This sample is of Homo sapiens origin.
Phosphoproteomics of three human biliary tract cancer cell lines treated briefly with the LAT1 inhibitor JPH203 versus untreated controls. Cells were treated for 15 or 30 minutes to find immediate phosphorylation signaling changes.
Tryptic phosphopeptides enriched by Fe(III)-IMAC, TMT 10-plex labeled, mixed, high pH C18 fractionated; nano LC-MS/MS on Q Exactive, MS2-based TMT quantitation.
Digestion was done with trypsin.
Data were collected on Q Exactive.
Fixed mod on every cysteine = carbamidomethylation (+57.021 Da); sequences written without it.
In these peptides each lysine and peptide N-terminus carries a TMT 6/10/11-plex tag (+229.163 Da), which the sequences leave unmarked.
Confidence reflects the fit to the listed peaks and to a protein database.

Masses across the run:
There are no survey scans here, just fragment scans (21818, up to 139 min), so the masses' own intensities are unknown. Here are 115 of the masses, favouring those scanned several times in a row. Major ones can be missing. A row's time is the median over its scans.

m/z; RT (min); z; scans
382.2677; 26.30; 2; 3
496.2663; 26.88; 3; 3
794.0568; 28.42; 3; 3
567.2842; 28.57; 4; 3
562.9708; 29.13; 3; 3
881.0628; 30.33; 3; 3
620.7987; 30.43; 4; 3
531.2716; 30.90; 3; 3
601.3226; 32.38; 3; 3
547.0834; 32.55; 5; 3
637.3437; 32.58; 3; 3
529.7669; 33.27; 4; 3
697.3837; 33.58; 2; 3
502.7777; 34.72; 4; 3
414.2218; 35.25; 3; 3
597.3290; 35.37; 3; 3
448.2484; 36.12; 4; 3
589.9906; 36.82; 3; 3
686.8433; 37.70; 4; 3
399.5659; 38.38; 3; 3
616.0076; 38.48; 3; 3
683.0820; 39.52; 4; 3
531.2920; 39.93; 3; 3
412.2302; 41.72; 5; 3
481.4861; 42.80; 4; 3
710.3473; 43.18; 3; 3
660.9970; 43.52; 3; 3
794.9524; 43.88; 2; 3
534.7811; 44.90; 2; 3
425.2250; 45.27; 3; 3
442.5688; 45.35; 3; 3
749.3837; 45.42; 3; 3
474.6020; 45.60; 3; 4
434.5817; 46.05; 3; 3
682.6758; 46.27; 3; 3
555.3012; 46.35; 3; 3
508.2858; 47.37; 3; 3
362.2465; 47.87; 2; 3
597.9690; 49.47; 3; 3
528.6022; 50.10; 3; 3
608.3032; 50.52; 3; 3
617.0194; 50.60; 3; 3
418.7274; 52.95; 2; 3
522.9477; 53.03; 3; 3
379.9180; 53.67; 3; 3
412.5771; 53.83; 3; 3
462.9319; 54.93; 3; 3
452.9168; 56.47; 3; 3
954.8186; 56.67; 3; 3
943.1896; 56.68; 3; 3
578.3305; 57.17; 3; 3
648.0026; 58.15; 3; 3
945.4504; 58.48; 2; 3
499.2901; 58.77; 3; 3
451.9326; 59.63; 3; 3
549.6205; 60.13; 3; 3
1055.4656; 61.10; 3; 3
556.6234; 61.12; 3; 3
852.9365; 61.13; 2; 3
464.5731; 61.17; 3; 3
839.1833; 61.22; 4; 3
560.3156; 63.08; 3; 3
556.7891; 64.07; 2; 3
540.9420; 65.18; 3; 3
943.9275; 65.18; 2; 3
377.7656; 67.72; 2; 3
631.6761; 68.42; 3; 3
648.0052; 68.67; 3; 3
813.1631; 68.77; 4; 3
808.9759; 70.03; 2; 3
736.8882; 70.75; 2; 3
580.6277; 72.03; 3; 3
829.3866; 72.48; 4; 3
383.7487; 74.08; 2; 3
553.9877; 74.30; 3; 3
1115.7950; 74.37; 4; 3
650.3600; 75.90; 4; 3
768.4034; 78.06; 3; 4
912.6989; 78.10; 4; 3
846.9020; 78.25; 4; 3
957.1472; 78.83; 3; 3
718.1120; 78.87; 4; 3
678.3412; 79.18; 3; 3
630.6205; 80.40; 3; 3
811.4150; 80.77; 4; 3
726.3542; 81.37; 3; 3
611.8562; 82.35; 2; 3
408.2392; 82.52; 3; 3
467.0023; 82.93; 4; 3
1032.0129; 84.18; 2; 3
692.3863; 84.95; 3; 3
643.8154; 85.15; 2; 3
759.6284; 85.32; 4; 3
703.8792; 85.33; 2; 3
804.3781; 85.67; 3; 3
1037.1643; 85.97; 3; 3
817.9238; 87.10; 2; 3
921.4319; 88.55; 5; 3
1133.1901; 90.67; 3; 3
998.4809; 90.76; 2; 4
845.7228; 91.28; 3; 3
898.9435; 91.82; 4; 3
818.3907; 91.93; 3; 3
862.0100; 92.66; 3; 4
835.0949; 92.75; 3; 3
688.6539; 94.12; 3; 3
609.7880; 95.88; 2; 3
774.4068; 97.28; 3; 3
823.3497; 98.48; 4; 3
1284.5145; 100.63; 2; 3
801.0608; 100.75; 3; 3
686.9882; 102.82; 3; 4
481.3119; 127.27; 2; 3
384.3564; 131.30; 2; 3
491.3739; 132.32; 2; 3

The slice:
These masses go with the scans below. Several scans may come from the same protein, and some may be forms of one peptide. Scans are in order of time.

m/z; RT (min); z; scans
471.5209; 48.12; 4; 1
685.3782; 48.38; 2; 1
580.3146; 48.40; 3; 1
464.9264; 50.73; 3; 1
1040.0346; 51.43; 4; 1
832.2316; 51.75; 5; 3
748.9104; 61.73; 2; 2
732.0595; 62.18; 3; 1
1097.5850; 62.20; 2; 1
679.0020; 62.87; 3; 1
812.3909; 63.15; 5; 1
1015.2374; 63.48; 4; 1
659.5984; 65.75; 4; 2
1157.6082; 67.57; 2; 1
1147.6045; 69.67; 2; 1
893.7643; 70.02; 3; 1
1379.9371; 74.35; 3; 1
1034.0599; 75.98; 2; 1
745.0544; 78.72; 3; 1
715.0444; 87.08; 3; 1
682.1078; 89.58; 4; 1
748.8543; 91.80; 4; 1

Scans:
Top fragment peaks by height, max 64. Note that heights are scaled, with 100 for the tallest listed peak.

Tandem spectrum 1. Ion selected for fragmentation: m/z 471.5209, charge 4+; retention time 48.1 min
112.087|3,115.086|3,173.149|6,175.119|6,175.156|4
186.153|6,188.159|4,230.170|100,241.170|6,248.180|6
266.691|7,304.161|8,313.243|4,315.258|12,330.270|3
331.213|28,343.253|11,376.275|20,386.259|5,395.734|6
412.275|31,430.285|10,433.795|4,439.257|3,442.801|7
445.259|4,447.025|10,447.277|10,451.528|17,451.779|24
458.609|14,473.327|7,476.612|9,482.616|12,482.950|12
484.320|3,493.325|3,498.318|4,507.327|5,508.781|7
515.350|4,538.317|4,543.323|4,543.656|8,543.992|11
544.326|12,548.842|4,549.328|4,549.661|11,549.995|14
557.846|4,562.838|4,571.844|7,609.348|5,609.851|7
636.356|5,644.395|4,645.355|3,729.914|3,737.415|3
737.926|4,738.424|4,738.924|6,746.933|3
Suggested sequence: IS[Phospho]PKEEERK (high)
From: Protein phosphatase 1 regulatory subunit 12A (PPP1R12A, O14974)
What each peak is:
- imm R-NH3, 112.087
- tag ion, 230.170
- y2++, 266.691
- a1, 315.258
- y3++, 331.213
- b1, 343.253
- y1, 376.275
- y4++, 395.734
- b2-H3PO4, 412.275
- b4-H3PO4++, 433.795
- p-H3PO4++++, 447.025
- p-H3PO4++++ isotope, 447.277
- y7+++, 458.609
- b5-H3PO4++, 498.318
- y2-NH3, 515.350
- b6-H3PO4++, 562.838
- y3-NH3, 644.395

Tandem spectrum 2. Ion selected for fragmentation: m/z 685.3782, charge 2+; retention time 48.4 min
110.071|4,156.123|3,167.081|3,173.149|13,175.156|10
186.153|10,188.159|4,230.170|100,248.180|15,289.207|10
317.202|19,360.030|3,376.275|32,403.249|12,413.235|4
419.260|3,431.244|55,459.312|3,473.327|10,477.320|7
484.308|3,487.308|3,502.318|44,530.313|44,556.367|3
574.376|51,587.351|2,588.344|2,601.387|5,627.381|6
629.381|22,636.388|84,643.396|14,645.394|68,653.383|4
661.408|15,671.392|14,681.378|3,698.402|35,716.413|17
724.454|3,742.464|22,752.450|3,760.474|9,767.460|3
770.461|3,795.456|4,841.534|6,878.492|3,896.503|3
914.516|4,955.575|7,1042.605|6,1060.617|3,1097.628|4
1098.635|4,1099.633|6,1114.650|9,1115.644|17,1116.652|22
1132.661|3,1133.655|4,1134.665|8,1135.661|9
Suggested sequence: SNVVS[Phospho]PTK (high)
From: La-related protein 4 (LARP4, Q71RC2)
What each peak is:
- tag ion, 230.170
- a1, 289.207
- b1, 317.202
- y1, 376.275
- a2, 403.249
- b2-H2O, 413.235
- b2, 431.244
- y2-H2O, 459.312
- y2, 477.320
- a3, 502.318
- b3, 530.313
- y3-H2O, 556.367
- y3, 574.376
- a4, 601.387
- b4, 629.381
- p-H3PO4++, 636.388
- y4-H3PO4, 643.396
- b5-H3PO4, 698.402
- y5-H3PO4, 742.464
- b6-H3PO4, 795.456
- y6-H3PO4, 841.534
- b7-H3PO4, 896.503
- y7-H3PO4, 955.575

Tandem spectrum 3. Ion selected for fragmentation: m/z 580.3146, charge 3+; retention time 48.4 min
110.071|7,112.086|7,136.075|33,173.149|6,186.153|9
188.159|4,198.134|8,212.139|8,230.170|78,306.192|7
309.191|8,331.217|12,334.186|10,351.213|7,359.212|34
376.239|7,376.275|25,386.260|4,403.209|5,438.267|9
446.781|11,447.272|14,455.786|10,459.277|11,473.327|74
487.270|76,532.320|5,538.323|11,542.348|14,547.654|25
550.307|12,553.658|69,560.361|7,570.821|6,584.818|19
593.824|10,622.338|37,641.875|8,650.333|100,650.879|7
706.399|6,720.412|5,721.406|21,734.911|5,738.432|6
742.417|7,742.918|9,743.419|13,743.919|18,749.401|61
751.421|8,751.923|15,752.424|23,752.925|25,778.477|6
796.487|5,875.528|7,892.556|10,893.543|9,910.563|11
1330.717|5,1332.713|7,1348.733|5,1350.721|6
Suggested sequence: EQYVPPRS[Phospho]PK (high)
From: La-related protein 4 (LARP4, Q71RC2)
What each peak is:
- imm R-NH3, 112.086
- imm Y, 136.075
- tag ion, 230.170
- a1, 331.217
- internal-PPR, 351.213
- b1, 359.212
- y1, 376.275
- y6-H3PO4++, 446.781
- a2, 459.277
- y2, 473.327
- b2, 487.270
- y3-H3PO4, 542.348
- p-H3PO4+++, 547.654
- b7++, 550.307
- b8-H3PO4++, 584.818
- a3, 622.338
- y9-H3PO4++, 641.875
- b3, 650.333
- a4, 721.406
- b4, 749.401
- y6-H3PO4, 892.556

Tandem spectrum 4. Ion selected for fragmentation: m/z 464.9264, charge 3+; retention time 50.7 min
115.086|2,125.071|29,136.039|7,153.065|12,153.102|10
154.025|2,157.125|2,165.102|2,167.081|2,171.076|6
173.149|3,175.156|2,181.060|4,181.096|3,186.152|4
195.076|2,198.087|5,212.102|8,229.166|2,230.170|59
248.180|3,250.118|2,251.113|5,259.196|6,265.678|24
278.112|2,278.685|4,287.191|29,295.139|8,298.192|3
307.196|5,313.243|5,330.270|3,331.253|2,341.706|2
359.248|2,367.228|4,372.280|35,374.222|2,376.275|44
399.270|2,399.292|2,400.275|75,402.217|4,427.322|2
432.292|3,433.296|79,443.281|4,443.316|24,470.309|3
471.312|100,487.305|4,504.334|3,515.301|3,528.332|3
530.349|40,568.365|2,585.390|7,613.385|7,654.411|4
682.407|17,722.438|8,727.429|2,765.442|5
Suggested sequence: GLAPNT[Phospho]PGK (high)
From: Protein regulator of cytokinesis 1 (PRC1, O43663)
What each peak is:
- internal-PN, 212.102
- tag ion, 230.170
- a1, 259.196
- y3++, 265.678
- b1, 287.191
- y4-H3PO4++, 307.196
- y1-NH3, 359.248
- a2, 372.280
- y1, 376.275
- b2, 400.275
- y2, 433.296
- a3, 443.316
- b3, 471.312
- y3, 530.349
- b4, 568.365
- y4-H3PO4, 613.385
- a5, 654.411
- b5, 682.407
- y5-H3PO4, 727.429
- b6-H3PO4, 765.442

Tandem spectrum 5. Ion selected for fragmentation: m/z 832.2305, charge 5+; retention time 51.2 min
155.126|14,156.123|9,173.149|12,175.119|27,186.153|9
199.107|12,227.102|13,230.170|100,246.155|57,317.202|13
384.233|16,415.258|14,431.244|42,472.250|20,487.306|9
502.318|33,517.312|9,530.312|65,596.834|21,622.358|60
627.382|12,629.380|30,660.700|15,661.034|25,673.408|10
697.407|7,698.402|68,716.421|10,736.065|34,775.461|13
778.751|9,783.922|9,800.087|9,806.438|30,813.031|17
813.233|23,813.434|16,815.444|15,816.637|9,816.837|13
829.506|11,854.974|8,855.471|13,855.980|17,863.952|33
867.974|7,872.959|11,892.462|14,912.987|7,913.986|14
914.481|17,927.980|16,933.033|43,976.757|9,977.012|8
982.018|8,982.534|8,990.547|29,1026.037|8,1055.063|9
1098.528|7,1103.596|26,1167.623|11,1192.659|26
Suggested sequence: SNVVS[Phospho]PTKNEDNGAPENSVEKPHEKPEAR picked at isotope +1 (medium); or SNVVSPTKNEDN[Deamidated]GAPENS[Phospho]VEKPHEKPEAR (very low); or SNVVSPT[Phospho]KNEDNGAPENSVEKPHEKPEAR picked at isotope +1 (very low)
From: La-related protein 4 (LARP4, Q71RC2)
What each peak is (best match):
- y1, 175.119
- internal-PT, 199.107
- internal-PE, 227.102
- tag ion, 230.170
- y2, 246.155
- b1, 317.202
- y5++, 415.258
- b2, 431.244
- y4, 472.250
- internal-EK, 487.306
- a3, 502.318
- y9+++, 517.312
- b3, 530.312
- y8++, 596.834
- y12+++, 622.358
- b8-H3PO4++, 627.382
- b4, 629.380
- internal-SVEK, 673.408
- b5-H3PO4, 698.402
- y9++, 775.461
- b11-H3PO4++, 806.438
- y5, 829.506
- internal-PTKNED, 914.481
- y12++, 933.033
- y8, 1192.659

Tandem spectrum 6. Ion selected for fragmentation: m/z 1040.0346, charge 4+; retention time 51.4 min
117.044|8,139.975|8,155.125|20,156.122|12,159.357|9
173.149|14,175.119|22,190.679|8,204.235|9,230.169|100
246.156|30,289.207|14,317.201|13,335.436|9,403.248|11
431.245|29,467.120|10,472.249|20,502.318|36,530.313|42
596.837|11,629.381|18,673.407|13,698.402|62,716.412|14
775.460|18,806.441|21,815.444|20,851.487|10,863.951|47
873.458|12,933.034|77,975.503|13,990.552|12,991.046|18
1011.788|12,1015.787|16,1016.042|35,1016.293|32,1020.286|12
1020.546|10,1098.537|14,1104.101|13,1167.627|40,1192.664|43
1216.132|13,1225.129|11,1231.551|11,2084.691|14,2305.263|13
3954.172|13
Against scan 2, the neutral mass is about 2787.37 Da heavier. Shared peaks include scan 2's b1, b2, b3 and b4.
Suggested sequence: SNVVSPT[Phospho]KNEDNGAPEN[Deamidated]SVEKPHEKPEAR (low); or SNVVSPT[Phospho]KNEDN[Deamidated]GAPENSVEKPHEKPEAR (very low)
From: La-related protein 4 (LARP4, Q71RC2)
What each peak is (best match):
- y1, 175.119
- tag ion, 230.169
- y2, 246.156
- a1, 289.207
- b1, 317.201
- a2, 403.248
- b2, 431.245
- y4, 472.249
- a3, 502.318
- b3, 530.313
- y8++, 596.837
- b4, 629.381
- internal-SVEK, 673.407
- b5-H2O, 698.402
- b5, 716.412
- y9++, 775.460
- b11-H3PO4++, 806.441
- y12++, 933.034
- y13++, 990.552
- y13++ isotope, 991.046
- y17++, 1167.627
- y8, 1192.664
- y18-NH3++, 1216.132

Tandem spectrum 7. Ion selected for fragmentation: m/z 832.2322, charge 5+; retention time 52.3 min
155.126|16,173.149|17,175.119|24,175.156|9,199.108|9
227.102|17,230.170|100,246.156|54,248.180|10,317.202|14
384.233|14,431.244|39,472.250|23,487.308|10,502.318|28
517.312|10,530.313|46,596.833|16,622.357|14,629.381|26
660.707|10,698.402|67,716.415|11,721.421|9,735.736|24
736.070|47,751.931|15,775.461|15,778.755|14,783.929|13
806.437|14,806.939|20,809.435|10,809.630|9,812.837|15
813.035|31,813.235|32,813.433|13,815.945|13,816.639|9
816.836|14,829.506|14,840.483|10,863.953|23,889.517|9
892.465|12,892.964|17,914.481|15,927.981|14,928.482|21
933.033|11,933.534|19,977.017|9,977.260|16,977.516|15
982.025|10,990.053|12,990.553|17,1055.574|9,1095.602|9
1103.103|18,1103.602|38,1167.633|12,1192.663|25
Against scan 2, the neutral mass is about 2787.38 Da heavier. The peaks in common include scan 2's b1, b2, b3 and b4.
Suggested sequence: SNVVSPT[Phospho]KNEDN[Deamidated]GAPENSVEKPHEKPEAR (fairly high)
From: La-related protein 4 (LARP4, Q71RC2)
What each peak is:
- y1, 175.119
- internal-PE-CO, 199.108
- internal-PE, 227.102
- tag ion, 230.170
- y2, 246.156
- b1, 317.202
- b2, 431.244
- y4, 472.250
- internal-EK, 487.308
- a3, 502.318
- y9+++, 517.312
- b3, 530.313
- y8++, 596.833
- y12+++, 622.357
- b4, 629.381
- b5-H2O, 698.402
- b5, 716.415
- internal-EKPH, 721.421
- y15+++, 735.736
- y15+++ isotope, 736.070
- y9++, 775.461
- b11-H3PO4++, 806.437
- b11-H3PO4++ isotope, 806.939
- y5, 829.506
- b12-H3PO4++, 863.953
- y11++, 889.517
- b13-H3PO4++, 892.465
- b13-H3PO4++ isotope, 892.964
- b14-H3PO4++, 927.981
- b14-H3PO4++ isotope, 928.482
- y12++, 933.033
- y12++ isotope, 933.534
- y13++, 990.053
- y13++ isotope, 990.553
- y7, 1095.602
- y15++, 1103.103
- y15++ isotope, 1103.602
- y8, 1192.663

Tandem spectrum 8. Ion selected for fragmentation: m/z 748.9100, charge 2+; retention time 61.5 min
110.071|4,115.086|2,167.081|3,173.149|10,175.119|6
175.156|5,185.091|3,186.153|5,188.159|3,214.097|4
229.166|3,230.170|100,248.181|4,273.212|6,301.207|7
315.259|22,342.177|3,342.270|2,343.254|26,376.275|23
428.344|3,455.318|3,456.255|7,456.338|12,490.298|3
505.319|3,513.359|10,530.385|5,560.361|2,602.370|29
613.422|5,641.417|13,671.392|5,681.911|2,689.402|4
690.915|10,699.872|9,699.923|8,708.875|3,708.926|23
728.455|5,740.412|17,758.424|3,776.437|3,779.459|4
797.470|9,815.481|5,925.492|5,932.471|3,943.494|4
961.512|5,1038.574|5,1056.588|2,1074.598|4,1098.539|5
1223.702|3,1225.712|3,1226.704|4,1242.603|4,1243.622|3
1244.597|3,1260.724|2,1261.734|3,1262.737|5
Suggested sequence: ILGQSS[Phospho]PEK (fairly high); or ILGQS[Phospho]SPEK (very low)
Too few site-determining ions to place the modification firmly.
From: AT-rich interactive domain-containing protein 4A (ARID4A, P29374)
What each peak is (best match):
- tag ion, 230.170
- a1, 315.259
- b1, 343.254
- y1, 376.275
- a2, 428.344
- b2, 456.338
- y2, 505.319
- b3, 513.359
- y3, 602.370
- a4, 613.422
- b4, 641.417
- y4-H3PO4, 671.392
- p-H3PO4++, 699.923
- b5, 728.455
- y5-H3PO4, 758.424
- b6-H3PO4, 797.470
- y7-H3PO4, 943.494
- y8-H3PO4, 1056.588

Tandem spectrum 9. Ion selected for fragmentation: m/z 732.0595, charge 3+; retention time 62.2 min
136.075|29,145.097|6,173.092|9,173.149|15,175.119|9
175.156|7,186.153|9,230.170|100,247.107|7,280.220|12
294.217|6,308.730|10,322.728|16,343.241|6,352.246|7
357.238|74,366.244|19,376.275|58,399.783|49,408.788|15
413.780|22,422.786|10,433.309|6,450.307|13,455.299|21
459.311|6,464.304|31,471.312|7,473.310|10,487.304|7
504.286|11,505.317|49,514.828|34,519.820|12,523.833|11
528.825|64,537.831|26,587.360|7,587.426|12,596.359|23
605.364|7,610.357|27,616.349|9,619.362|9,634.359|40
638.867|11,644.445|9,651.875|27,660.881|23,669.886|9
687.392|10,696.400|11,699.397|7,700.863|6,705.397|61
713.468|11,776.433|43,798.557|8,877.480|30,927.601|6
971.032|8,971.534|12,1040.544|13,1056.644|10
Suggested sequence: KGS[Phospho]ITEYTAAEEK (medium); or KGSIT[Phospho]EYTAAEEK (very low)
Too few site-determining ions to place the modification firmly.
From: BCL2/adenovirus E1B 19 kDa protein-interacting protein 2 (BNIP2, Q12982)
What each peak is (best match):
- imm Y, 136.075
- internal-TA-CO, 145.097
- internal-TA, 173.092
- tag ion, 230.170
- b1++, 294.217
- b2++, 322.728
- b3-H3PO4++, 357.238
- y1, 376.275
- b4-H3PO4++, 413.780
- b5-H3PO4++, 464.304
- y2-H2O, 487.304
- b5-H2O++, 504.286
- y2, 505.317
- b6-H3PO4++, 528.825
- b1, 587.426
- b7-H3PO4++, 610.357
- y3-H2O, 616.349
- y3, 634.359
- b2, 644.445
- b8-H3PO4++, 660.881
- y4-H2O, 687.392
- b9-H3PO4++, 696.400
- p-H3PO4+++, 699.397
- b8-H2O++, 700.863
- y4, 705.397
- b3-H3PO4, 713.468
- y5, 776.433
- y6, 877.480
- b5-H3PO4, 927.601
- y7, 1040.544
- b6-H3PO4, 1056.644

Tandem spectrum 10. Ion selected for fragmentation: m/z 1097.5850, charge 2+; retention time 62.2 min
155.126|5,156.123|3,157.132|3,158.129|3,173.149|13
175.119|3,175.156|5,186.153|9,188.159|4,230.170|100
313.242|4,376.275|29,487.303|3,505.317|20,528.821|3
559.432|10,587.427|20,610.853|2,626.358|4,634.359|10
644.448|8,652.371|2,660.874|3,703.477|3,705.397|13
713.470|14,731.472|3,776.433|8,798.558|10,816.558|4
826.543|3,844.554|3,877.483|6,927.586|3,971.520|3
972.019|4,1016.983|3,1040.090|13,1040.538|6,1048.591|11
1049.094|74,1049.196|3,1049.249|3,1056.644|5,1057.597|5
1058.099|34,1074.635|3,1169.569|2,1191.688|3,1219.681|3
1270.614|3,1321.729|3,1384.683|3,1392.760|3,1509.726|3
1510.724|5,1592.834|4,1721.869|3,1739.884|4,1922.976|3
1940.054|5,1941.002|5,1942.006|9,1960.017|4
Suggested sequence: KGSIT[Phospho]EYTAAEEK (low); or KGS[Phospho]ITEYTAAEEK (low)
Too few site-determining ions to place the modification firmly.
From: BCL2/adenovirus E1B 19 kDa protein-interacting protein 2 (BNIP2, Q12982)
What each peak is (best match):
- tag ion, 230.170
- y1, 376.275
- y2-H2O, 487.303
- y2, 505.317
- b6-H3PO4++, 528.821
- a1, 559.432
- b1, 587.427
- y3, 634.359
- b2, 644.448
- b8-H3PO4++, 660.874
- y4, 705.397
- b3-H2O, 713.470
- y5, 776.433
- y6, 877.483
- y7, 1040.538
- p-H3PO4++, 1048.591
- b6-H3PO4, 1056.644

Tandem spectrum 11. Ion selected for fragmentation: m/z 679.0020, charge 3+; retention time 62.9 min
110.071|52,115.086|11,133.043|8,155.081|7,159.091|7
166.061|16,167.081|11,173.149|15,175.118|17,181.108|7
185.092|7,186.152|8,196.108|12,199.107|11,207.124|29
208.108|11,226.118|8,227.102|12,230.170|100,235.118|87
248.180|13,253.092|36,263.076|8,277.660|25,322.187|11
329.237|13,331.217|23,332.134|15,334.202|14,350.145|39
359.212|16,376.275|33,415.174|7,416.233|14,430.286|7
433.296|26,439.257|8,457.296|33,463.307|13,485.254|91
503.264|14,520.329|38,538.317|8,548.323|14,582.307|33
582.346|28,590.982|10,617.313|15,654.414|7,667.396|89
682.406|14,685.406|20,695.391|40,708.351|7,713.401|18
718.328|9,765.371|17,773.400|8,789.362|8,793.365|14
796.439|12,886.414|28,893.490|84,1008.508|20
Suggested sequence: EGS[Phospho]PIPHDPEFGSK (high)
From: Forkhead box protein K1 (FOXK1, P85037)
What each peak is:
- imm H, 110.071
- internal-PE-CO, 199.107
- internal-PH-CO, 207.124
- internal-PE, 227.102
- tag ion, 230.170
- internal-PH, 235.118
- internal-HD, 253.092
- a1, 331.217
- y4++, 334.202
- internal-PHD, 350.145
- b1, 359.212
- y1, 376.275
- b2, 416.233
- y2, 463.307
- b3-H3PO4, 485.254
- y3, 520.329
- b4-H3PO4, 582.307
- y4, 667.396
- b5-H3PO4, 695.391
- a5, 765.371
- b5, 793.365
- y5, 796.439
- y6, 893.490

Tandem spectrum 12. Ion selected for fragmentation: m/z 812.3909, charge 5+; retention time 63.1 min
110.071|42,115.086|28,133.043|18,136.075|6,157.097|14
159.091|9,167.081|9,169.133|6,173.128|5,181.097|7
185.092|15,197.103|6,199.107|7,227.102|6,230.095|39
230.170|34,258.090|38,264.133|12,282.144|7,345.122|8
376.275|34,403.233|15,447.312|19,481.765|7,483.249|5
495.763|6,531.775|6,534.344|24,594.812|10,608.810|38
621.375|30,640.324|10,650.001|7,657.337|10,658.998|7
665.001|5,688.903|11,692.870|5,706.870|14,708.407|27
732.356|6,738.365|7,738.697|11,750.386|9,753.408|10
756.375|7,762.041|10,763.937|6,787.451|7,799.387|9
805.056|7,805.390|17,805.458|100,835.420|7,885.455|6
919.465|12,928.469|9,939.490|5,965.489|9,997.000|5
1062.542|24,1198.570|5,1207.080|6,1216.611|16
Suggested sequence: YRPENTPEPVSTS[Phospho]VSHYGAEPTTVSPCPSSSAK (low); or YRPENTPEPVST[Phospho]SVSHYGAEPTTVSPCPSSSAK (very low); or YRPENTPEPVSTSVS[Phospho]HYGAEPTTVSPCPSSSAK (very low); or YRPENTPEPVS[Phospho]TSVSHYGAEPTTVSPCPSSSAK (very low)
Too few site-determining ions to place the modification firmly.
From: Tyrosine-protein kinase Yes (YES1, P07947)
What each peak is (best match):
- imm H, 110.071
- imm C(cam), 133.043
- imm Y, 136.075
- internal-SP-CO, 157.097
- internal-SP-H2O, 167.081
- internal-TP-H2O, 181.097
- internal-SP, 185.092
- internal-TP, 199.107
- internal-PE, 227.102
- internal-PC-CO, 230.095
- tag ion, 230.170
- internal-PC, 258.090
- internal-SPC, 345.122
- y1, 376.275
- y6++, 403.233
- y2, 447.312
- y7++, 483.249
- b6++, 495.763
- y8++, 531.775
- y3, 534.344
- b8++, 608.810
- y4, 621.375
- b9++, 657.337
- b10++, 706.870
- y5, 708.407
- b11++, 750.386
- y6-H2O, 787.451
- y6, 805.458
- b13-H3PO4++, 835.420
- b15-H3PO4++, 928.469
- y7, 965.489
- b16-H3PO4++, 997.000
- y8, 1062.542
- b20-H3PO4++, 1207.080
- b8, 1216.611

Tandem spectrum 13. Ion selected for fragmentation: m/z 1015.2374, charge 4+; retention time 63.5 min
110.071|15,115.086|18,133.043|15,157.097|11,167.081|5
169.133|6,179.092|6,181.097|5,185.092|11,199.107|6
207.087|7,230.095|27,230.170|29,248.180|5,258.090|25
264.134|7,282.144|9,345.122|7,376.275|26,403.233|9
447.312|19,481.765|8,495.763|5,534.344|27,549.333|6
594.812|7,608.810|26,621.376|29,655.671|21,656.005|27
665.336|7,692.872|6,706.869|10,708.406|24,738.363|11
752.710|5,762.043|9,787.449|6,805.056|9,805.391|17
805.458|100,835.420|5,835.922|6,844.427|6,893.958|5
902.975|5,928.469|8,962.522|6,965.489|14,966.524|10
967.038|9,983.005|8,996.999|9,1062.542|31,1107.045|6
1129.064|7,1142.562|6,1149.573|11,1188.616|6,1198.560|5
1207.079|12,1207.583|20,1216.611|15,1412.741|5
Suggested sequence: YRPENTPEPVSTSVS[Phospho]HYGAEPTTVSPCPSSSAK (low); or YRPENTPEPVSTS[Phospho]VSHYGAEPTTVSPCPSSSAK (very low); or YRPENTPEPVST[Phospho]SVSHYGAEPTTVSPCPSSSAK (very low); or YRPENTPEPVS[Phospho]TSVSHYGAEPTTVSPCPSSSAK (very low)
Too few site-determining ions to place the modification firmly.
From: Tyrosine-protein kinase Yes (YES1, P07947)
What each peak is (best match):
- imm H, 110.071
- imm C(cam), 133.043
- internal-SP-CO, 157.097
- internal-SP-H2O, 167.081
- internal-TP-H2O, 181.097
- internal-SP, 185.092
- internal-TP, 199.107
- internal-PC-CO, 230.095
- tag ion, 230.170
- internal-PC, 258.090
- internal-SPC, 345.122
- y1, 376.275
- y6++, 403.233
- y2, 447.312
- b6++, 495.763
- y3, 534.344
- b2, 549.333
- b8++, 608.810
- y4, 621.376
- b10++, 706.869
- y5, 708.406
- y6-H2O, 787.449
- y6, 805.458
- b13-H2O++, 835.420
- b13-H2O++ isotope, 835.922
- b13++, 844.427
- b14++, 893.958
- b15-H3PO4++, 928.469
- y7, 965.489
- b16-H3PO4++, 996.999
- y8, 1062.542
- b18-H3PO4++, 1107.045
- b19-H3PO4++, 1142.562
- y9, 1149.573
- a8, 1188.616
- b20-H3PO4++, 1207.079
- b20-H3PO4++ isotope, 1207.583
- b8, 1216.611
- b10, 1412.741

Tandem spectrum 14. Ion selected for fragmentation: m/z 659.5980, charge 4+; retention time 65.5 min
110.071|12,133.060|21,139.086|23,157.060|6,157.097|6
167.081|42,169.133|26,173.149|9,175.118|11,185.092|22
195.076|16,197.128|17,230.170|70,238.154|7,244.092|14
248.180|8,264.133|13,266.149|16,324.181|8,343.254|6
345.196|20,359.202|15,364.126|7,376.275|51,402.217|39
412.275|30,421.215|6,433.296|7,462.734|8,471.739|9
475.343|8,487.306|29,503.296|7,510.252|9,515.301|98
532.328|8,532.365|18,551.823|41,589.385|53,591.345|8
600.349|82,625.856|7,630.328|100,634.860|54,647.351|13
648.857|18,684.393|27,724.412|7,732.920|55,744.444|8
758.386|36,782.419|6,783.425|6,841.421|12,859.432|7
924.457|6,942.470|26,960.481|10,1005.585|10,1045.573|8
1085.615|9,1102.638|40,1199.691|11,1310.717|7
Suggested sequence: DGLN[Deamidated]QT[Phospho]TIPVSPPSTTKPSR (fairly high)
From: La-related protein 4 (LARP4, Q71RC2)
What each peak is:
- internal-SP-CO, 157.097
- internal-SP-H2O, 167.081
- internal-PV-CO, 169.133
- y1, 175.118
- internal-SP, 185.092
- internal-PV, 197.128
- tag ion, 230.170
- internal-N[Deamidated]Q, 244.092
- b1, 345.196
- y3, 359.202
- b2, 402.217
- a3, 487.306
- y7++, 503.296
- b3, 515.301
- y8++, 551.823
- y9-H2O++, 591.345
- y9++, 600.349
- b4, 630.328
- y10-H2O++, 634.860
- y11-H2O++, 684.393
- y12-H2O++, 732.920
- internal-PSTTK, 744.444
- b5, 758.386
- b6-H3PO4, 841.421
- b7-H3PO4, 942.470
- y7, 1005.585
- y8-NH3, 1085.615
- y8, 1102.638
- y9, 1199.691

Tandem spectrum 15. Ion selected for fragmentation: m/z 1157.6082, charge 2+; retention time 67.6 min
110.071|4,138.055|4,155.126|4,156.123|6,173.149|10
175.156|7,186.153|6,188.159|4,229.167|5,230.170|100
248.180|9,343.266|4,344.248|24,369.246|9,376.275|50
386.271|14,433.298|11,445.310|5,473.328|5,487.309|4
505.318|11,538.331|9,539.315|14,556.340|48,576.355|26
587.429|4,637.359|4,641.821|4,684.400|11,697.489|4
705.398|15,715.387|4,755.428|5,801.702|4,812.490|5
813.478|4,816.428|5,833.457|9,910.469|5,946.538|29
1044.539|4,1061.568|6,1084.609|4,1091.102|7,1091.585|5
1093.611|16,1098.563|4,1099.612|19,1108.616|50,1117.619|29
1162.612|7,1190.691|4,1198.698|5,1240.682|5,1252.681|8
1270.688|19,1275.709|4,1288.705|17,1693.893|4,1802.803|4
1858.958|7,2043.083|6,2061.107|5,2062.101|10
Suggested sequence: RST[Phospho]QGVTLTDLQEAEK (low); or RSTQGVT[Phospho]LTDLQEAEK (very low); or RS[Phospho]TQGVTLTDLQEAEK (very low)
Too few site-determining ions to place the modification firmly.
From: Protein phosphatase 1 regulatory subunit 12A (PPP1R12A, O14974)
What each peak is (best match):
- tag ion, 230.170
- y1, 376.275
- b1, 386.271
- a2, 445.310
- y2-H2O, 487.309
- y2, 505.318
- b3-H3PO4, 556.340
- y3, 576.355
- b4-H3PO4, 684.400
- y4, 705.398
- y5-NH3, 816.428
- y5, 833.457
- y6, 946.538
- y7-NH3, 1044.539
- y7, 1061.568
- p-H3PO4++, 1108.616
- y8, 1162.612
- b10-H3PO4, 1270.688
- y9, 1275.709

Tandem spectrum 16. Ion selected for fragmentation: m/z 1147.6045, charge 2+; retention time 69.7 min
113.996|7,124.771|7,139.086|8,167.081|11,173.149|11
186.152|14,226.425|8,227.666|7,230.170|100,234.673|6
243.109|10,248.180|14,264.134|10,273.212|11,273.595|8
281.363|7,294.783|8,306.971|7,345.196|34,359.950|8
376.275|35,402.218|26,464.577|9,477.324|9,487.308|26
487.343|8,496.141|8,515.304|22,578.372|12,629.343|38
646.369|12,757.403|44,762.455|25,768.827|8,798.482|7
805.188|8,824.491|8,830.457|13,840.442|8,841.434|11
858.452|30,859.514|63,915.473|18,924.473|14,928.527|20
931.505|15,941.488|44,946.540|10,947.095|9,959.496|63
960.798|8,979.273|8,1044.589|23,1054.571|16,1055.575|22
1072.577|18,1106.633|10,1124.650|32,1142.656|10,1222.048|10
Compared with scan 14, the neutral mass is about 341.17 Da lighter. The peaks in common include that scan's b1, b2 and b3.
Suggested sequence: DGLNQTTIPVS[Phospho]PPSTTK (high)
From: La-related protein 4 (LARP4, Q71RC2)
What each peak is:
- tag ion, 230.170
- internal-NQ, 243.109
- b1, 345.196
- y1, 376.275
- b2, 402.218
- y2, 477.324
- a3, 487.308
- b3, 515.304
- y3, 578.372
- b4, 629.343
- b5, 757.403
- y5, 762.455
- a6, 830.457
- b6-H2O, 840.442
- b6-NH3, 841.434
- b6, 858.452
- y6, 859.514
- y7-H3PO4, 928.527
- a7, 931.505
- b7-H2O, 941.488
- b7, 959.496
- a8, 1044.589
- b8-H2O, 1054.571
- b8, 1072.577
- y9-H3PO4, 1124.650

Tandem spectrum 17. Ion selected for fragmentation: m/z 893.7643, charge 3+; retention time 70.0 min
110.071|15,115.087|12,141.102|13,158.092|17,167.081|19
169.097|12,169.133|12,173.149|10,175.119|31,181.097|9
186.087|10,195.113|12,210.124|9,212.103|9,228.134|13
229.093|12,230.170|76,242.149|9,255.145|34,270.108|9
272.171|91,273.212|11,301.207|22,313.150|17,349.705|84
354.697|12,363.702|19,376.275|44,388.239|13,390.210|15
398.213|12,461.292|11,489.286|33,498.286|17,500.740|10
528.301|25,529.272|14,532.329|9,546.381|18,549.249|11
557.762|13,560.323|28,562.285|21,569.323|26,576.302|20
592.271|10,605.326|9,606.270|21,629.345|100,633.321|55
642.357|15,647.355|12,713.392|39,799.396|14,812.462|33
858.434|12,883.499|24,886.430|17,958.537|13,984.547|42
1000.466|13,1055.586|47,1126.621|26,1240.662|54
Suggested sequence: ASTAS[Phospho]PCNNNINAATAVALQEPR (high)
From: La-related protein 4 (LARP4, Q71RC2)
What each peak is:
- y1-NH3, 158.092
- y1, 175.119
- internal-NA, 186.087
- internal-NI, 228.134
- internal-NN, 229.093
- tag ion, 230.170
- internal-LQ, 242.149
- y2-NH3, 255.145
- y2, 272.171
- a1, 273.212
- b1, 301.207
- b2, 388.239
- a3, 461.292
- b3, 489.286
- y10++, 528.301
- y4, 529.272
- a4, 532.329
- b4, 560.323
- b5-H3PO4, 629.345
- y5, 642.357
- y6, 713.392
- y7, 812.462
- y8, 883.499
- b7-H3PO4, 886.430
- y9, 984.547
- b8-H3PO4, 1000.466
- y10, 1055.586
- y11, 1126.621
- y12, 1240.662

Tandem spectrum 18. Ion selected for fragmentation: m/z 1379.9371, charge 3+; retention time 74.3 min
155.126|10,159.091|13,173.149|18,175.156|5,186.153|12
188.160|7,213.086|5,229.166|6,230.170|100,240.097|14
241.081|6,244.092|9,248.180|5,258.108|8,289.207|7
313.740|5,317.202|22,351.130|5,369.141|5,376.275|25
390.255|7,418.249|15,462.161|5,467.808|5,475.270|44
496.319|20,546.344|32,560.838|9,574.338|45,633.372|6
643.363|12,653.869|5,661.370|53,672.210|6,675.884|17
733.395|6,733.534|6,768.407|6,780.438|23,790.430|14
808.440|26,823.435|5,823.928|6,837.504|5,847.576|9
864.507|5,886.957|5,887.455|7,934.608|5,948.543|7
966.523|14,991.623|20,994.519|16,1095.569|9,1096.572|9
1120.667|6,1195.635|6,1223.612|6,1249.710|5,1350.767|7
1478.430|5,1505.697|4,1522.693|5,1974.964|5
Suggested sequence: STGVSFWTQDS[Phospho]DENEQEQQS[Phospho]DTEEGSNKK (fairly high)
From: Protein phosphatase 1 regulatory subunit 12A (PPP1R12A, O14974)
What each peak is:
- imm W, 159.091
- tag ion, 230.170
- internal-EQ-H2O, 240.097
- internal-QD, 244.092
- internal-EQ, 258.108
- a1, 289.207
- b1, 317.202
- y1, 376.275
- a2, 390.255
- b2, 418.249
- y4++, 467.808
- b3, 475.270
- y5++, 496.319
- a4, 546.344
- y6++, 560.838
- b4, 574.338
- a5, 633.372
- b5-H2O, 643.363
- b5, 661.370
- y8++, 675.884
- y9++, 733.395
- y2, 733.534
- b6-H2O, 790.430
- b6, 808.440
- y3, 847.576
- y4, 934.608
- a7, 966.523
- y5, 991.623
- b7, 994.519
- b8, 1095.569
- b8 isotope, 1096.572
- y6, 1120.667
- a9, 1195.635
- b9, 1223.612
- y7, 1249.710
- y8, 1350.767
- b12-H3PO4, 1522.693

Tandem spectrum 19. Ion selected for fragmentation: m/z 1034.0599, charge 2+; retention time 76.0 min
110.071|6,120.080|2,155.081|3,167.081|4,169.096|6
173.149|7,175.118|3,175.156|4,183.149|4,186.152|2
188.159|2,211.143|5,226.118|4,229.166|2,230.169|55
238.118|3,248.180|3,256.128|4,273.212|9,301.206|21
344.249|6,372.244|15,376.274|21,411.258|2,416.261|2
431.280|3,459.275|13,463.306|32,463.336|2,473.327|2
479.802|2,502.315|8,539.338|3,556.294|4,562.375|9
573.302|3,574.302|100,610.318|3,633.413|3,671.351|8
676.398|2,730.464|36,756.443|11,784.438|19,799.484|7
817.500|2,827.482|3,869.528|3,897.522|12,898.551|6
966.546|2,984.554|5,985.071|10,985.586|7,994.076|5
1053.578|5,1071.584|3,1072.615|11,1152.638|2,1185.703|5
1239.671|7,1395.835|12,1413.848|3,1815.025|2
Suggested sequence: AASDPLLSSVS[Phospho]PAVSK (high)
From: Transcription factor E3 (TFE3, P19532)
What each peak is:
- internal-PA, 169.096
- internal-PL-CO, 183.149
- internal-PL, 211.143
- tag ion, 230.169
- a1, 273.212
- b1, 301.206
- a2, 344.249
- b2, 372.244
- y1, 376.274
- internal-PLLS, 411.258
- a3, 431.280
- b3, 459.275
- y2, 463.306
- b4-H2O, 556.294
- y3, 562.375
- b4, 574.302
- y4, 633.413
- b5, 671.351
- y5, 730.464
- a6, 756.443
- b6, 784.438
- y6-H3PO4, 799.484
- a7, 869.528
- b7, 897.522
- y7-H3PO4, 898.551
- b8-H2O, 966.546
- b8, 984.554
- p-H3PO4++, 985.071
- y8-H3PO4, 985.586
- b9-H2O, 1053.578
- b9, 1071.584
- y9-H3PO4, 1072.615
- b10-H2O, 1152.638
- y10-H3PO4, 1185.703
- b11-H3PO4, 1239.671
- y12-H3PO4, 1395.835

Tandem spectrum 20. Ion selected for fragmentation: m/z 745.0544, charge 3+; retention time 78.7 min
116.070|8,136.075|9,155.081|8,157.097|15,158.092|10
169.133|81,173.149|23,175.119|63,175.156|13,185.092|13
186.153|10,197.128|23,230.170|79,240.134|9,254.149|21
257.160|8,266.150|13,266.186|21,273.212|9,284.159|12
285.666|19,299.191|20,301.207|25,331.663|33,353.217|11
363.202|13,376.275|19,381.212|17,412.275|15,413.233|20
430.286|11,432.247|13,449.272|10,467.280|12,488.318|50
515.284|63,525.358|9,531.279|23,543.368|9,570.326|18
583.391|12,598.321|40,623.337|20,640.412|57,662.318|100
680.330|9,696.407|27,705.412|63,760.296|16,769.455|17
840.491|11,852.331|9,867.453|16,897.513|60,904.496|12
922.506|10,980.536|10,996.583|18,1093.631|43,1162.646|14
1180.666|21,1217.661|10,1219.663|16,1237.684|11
Suggested sequence: AMT[Phospho]M[Oxidation]PPVSPVGAEGPVVLR (fairly high)
From: Spectrin beta chain, non-erythrocytic 2 (SPTBN2, O15020)
What each peak is:
- y1-NH3, 158.092
- y1, 175.119
- tag ion, 230.170
- internal-PVG, 254.149
- internal-PVS-H2O, 266.150
- a1, 273.212
- internal-PVS, 284.159
- b1, 301.207
- internal-GPVV, 353.217
- internal-PPVS, 381.212
- b2, 432.247
- b3-H3PO4, 515.284
- y5, 583.391
- y6, 640.412
- b4-H3PO4, 662.318
- b4, 760.296
- y7, 769.455
- y8, 840.491
- y9, 897.513
- y10, 996.583
- y11, 1093.631
- y12-H2O, 1162.646
- y12, 1180.666

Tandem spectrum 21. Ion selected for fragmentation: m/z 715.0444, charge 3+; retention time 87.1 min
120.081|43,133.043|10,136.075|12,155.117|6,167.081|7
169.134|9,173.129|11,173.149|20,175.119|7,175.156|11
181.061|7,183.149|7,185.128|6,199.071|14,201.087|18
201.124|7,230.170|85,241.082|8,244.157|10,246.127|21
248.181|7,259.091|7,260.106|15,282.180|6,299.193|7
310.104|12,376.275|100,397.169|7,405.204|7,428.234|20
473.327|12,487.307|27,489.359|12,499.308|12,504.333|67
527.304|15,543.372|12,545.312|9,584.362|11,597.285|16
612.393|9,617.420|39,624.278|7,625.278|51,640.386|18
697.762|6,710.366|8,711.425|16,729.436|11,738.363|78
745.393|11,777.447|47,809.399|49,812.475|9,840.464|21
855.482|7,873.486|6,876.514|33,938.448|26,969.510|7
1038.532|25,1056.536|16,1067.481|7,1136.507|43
Suggested sequence: S[Phospho]EVLAEESIVCLQK (high)
From: Protein regulator of cytokinesis 1 (PRC1, O43663)
What each peak is:
- imm C(cam), 133.043
- internal-SI-CO, 173.129
- internal-LA, 185.128
- internal-AE, 201.087
- internal-SI, 201.124
- tag ion, 230.170
- internal-EE-H2O, 241.082
- y2-NH3++, 244.157
- internal-EE, 259.091
- internal-VC, 260.106
- y1, 376.275
- b1, 397.169
- b2-H3PO4, 428.234
- y2-NH3, 487.307
- y2, 504.333
- b3-H3PO4, 527.304
- a3, 597.285
- y3, 617.420
- b3, 625.278
- b4-H3PO4, 640.386
- a4, 710.366
- b5-H3PO4, 711.425
- b4, 738.363
- y4, 777.447
- b5, 809.399
- b6-H3PO4, 840.464
- y5, 876.514
- b6, 938.448
- b7-H3PO4, 969.510
- b8-H3PO4, 1056.536
- b7, 1067.481
- b8-H2O, 1136.507

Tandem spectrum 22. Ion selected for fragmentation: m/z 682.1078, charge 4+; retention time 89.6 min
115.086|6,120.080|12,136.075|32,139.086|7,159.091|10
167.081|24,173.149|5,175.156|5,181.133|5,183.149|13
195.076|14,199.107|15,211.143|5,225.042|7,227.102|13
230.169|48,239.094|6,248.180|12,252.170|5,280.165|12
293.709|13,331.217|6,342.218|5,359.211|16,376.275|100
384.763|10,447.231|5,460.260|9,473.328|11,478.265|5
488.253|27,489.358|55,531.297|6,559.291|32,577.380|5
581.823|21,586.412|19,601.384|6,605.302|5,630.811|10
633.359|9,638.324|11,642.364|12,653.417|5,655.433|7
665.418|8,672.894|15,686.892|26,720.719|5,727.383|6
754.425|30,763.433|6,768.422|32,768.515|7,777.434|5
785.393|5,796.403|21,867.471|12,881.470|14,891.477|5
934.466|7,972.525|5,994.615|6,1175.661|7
Suggested sequence: EEAPAS[Phospho]PLRPLYPQIS[Phospho]PLK picked at isotope +1 (high)
From: Forkhead box protein K1 (FOXK1, P85037)
What each peak is:
- imm Y, 136.075
- internal-PL-CO, 183.149
- internal-PL, 211.143
- tag ion, 230.169
- y3++, 293.709
- a1, 331.217
- b1, 359.211
- y1, 376.275
- y5-H3PO4++, 384.763
- a2, 460.260
- b2, 488.253
- y2, 489.358
- a3, 531.297
- b3, 559.291
- internal-PLRPL, 577.380
- b9-H3PO4++, 581.823
- y3, 586.412
- b9++, 630.811
- y4-H3PO4, 655.433
- b11-H3PO4++, 686.892
- b5, 727.383
- b12-H3PO4++, 768.422
- y5-H3PO4, 768.515
- b6-H3PO4, 796.403

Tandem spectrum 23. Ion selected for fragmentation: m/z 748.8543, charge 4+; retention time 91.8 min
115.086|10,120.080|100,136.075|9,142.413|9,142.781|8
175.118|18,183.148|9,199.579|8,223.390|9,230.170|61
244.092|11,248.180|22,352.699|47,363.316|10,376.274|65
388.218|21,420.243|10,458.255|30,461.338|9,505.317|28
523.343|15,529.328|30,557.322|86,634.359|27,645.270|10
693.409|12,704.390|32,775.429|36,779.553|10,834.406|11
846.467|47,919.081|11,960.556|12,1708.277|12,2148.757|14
Suggested sequence: NNFVAAGFTTFDLIS[Phospho]RMS[Phospho]IDDIR (very low); or NNFVAAGFT[Phospho]TFDLISRMS[Phospho]IDDIR (very low); or NNFVAAGFT[Phospho]TFDLIS[Phospho]RMSIDDIR (very low); or NNFVAAGFTT[Phospho]FDLISRMS[Phospho]IDDIR (very low)
Too few site-determining ions to place the modification firmly.
From: Ephrin type-A receptor 6 (EPHA6, Q9UF33), if the peptide is right
What each peak is (best match):
- imm F, 120.080
- y1, 175.118
- tag ion, 230.170
- b2, 458.255
- b4, 704.390
- b5, 775.429
- b6, 846.467

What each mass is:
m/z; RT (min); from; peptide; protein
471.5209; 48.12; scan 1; IS[Phospho]PKEEERK; PPP1R12A
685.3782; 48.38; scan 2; SNVVS[Phospho]PTK; LARP4
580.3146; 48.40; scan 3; EQYVPPRS[Phospho]PK; LARP4
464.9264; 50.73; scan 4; GLAPNT[Phospho]PGK; PRC1
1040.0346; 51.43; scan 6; SNVVSPT[Phospho]KNEDNGAPEN[Deamidated]SVEKPHEKPEAR (uncertain); LARP4
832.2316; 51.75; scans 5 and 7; SNVVSPT[Phospho]KNEDN[Deamidated]GAPENSVEKPHEKPEAR; LARP4
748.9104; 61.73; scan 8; ILGQSS[Phospho]PEK (site uncertain); ARID4A
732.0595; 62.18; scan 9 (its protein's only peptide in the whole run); KGS[Phospho]ITEYTAAEEK (site uncertain); BNIP2 (rests on one peptide)
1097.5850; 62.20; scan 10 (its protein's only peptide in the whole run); KGSIT[Phospho]EYTAAEEK (site uncertain); BNIP2 (rests on one peptide)
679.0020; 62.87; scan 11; EGS[Phospho]PIPHDPEFGSK; FOXK1
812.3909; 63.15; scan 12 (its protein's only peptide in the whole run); YRPENTPEPVSTS[Phospho]VSHYGAEPTTVSPCPSSSAK (site uncertain); YES1 (rests on one peptide)
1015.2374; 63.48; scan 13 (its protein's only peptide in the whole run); YRPENTPEPVSTSVS[Phospho]HYGAEPTTVSPCPSSSAK (site uncertain); YES1 (rests on one peptide)
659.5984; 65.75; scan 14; DGLN[Deamidated]QT[Phospho]TIPVSPPSTTKPSR; LARP4
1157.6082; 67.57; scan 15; RST[Phospho]QGVTLTDLQEAEK (site uncertain); PPP1R12A
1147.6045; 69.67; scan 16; DGLNQTTIPVS[Phospho]PPSTTK; LARP4
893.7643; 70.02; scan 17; ASTAS[Phospho]PCNNNINAATAVALQEPR; LARP4
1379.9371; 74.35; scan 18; STGVSFWTQDS[Phospho]DENEQEQQS[Phospho]DTEEGSNKK; PPP1R12A
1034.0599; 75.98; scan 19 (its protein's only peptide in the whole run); AASDPLLSSVS[Phospho]PAVSK; TFE3 (rests on one peptide)
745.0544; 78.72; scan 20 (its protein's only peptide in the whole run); AMT[Phospho]M[Oxidation]PPVSPVGAEGPVVLR; SPTBN2 (rests on one peptide)
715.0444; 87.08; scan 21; S[Phospho]EVLAEESIVCLQK; PRC1
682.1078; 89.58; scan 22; EEAPAS[Phospho]PLRPLYPQIS[Phospho]PLK picked at isotope +1; FOXK1
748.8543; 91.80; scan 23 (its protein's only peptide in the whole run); NNFVAAGFTTFDLIS[Phospho]RMS[Phospho]IDDIR (only a guess); EPHA6, if the peptide is right (rests on one peptide)

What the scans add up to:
- Scans 1, 15 and 18: 3 peptides of Protein phosphatase 1 regulatory subunit 12A (PPP1R12A, O14974). These scans cover residues 421-429, 694-709 and 852-880 of its 1030 residues.
- Scans 2, 3, 5, 6, 7, 14, 16 and 17: 6 peptides of La-related protein 4 (LARP4, Q71RC2). These scans cover residues 573-615, 643-671 and 715-724 of its 724 residues.
- Scans 4 and 21: 2 peptides of Protein regulator of cytokinesis 1 (PRC1, O43663). These scans cover residues 4-17 and 476-484 of its 620 residues.
- Scans 11 and 22: 2 peptides of Forkhead box protein K1 (FOXK1, P85037). These scans cover residues 208-226 and 443-456 of its 733 residues.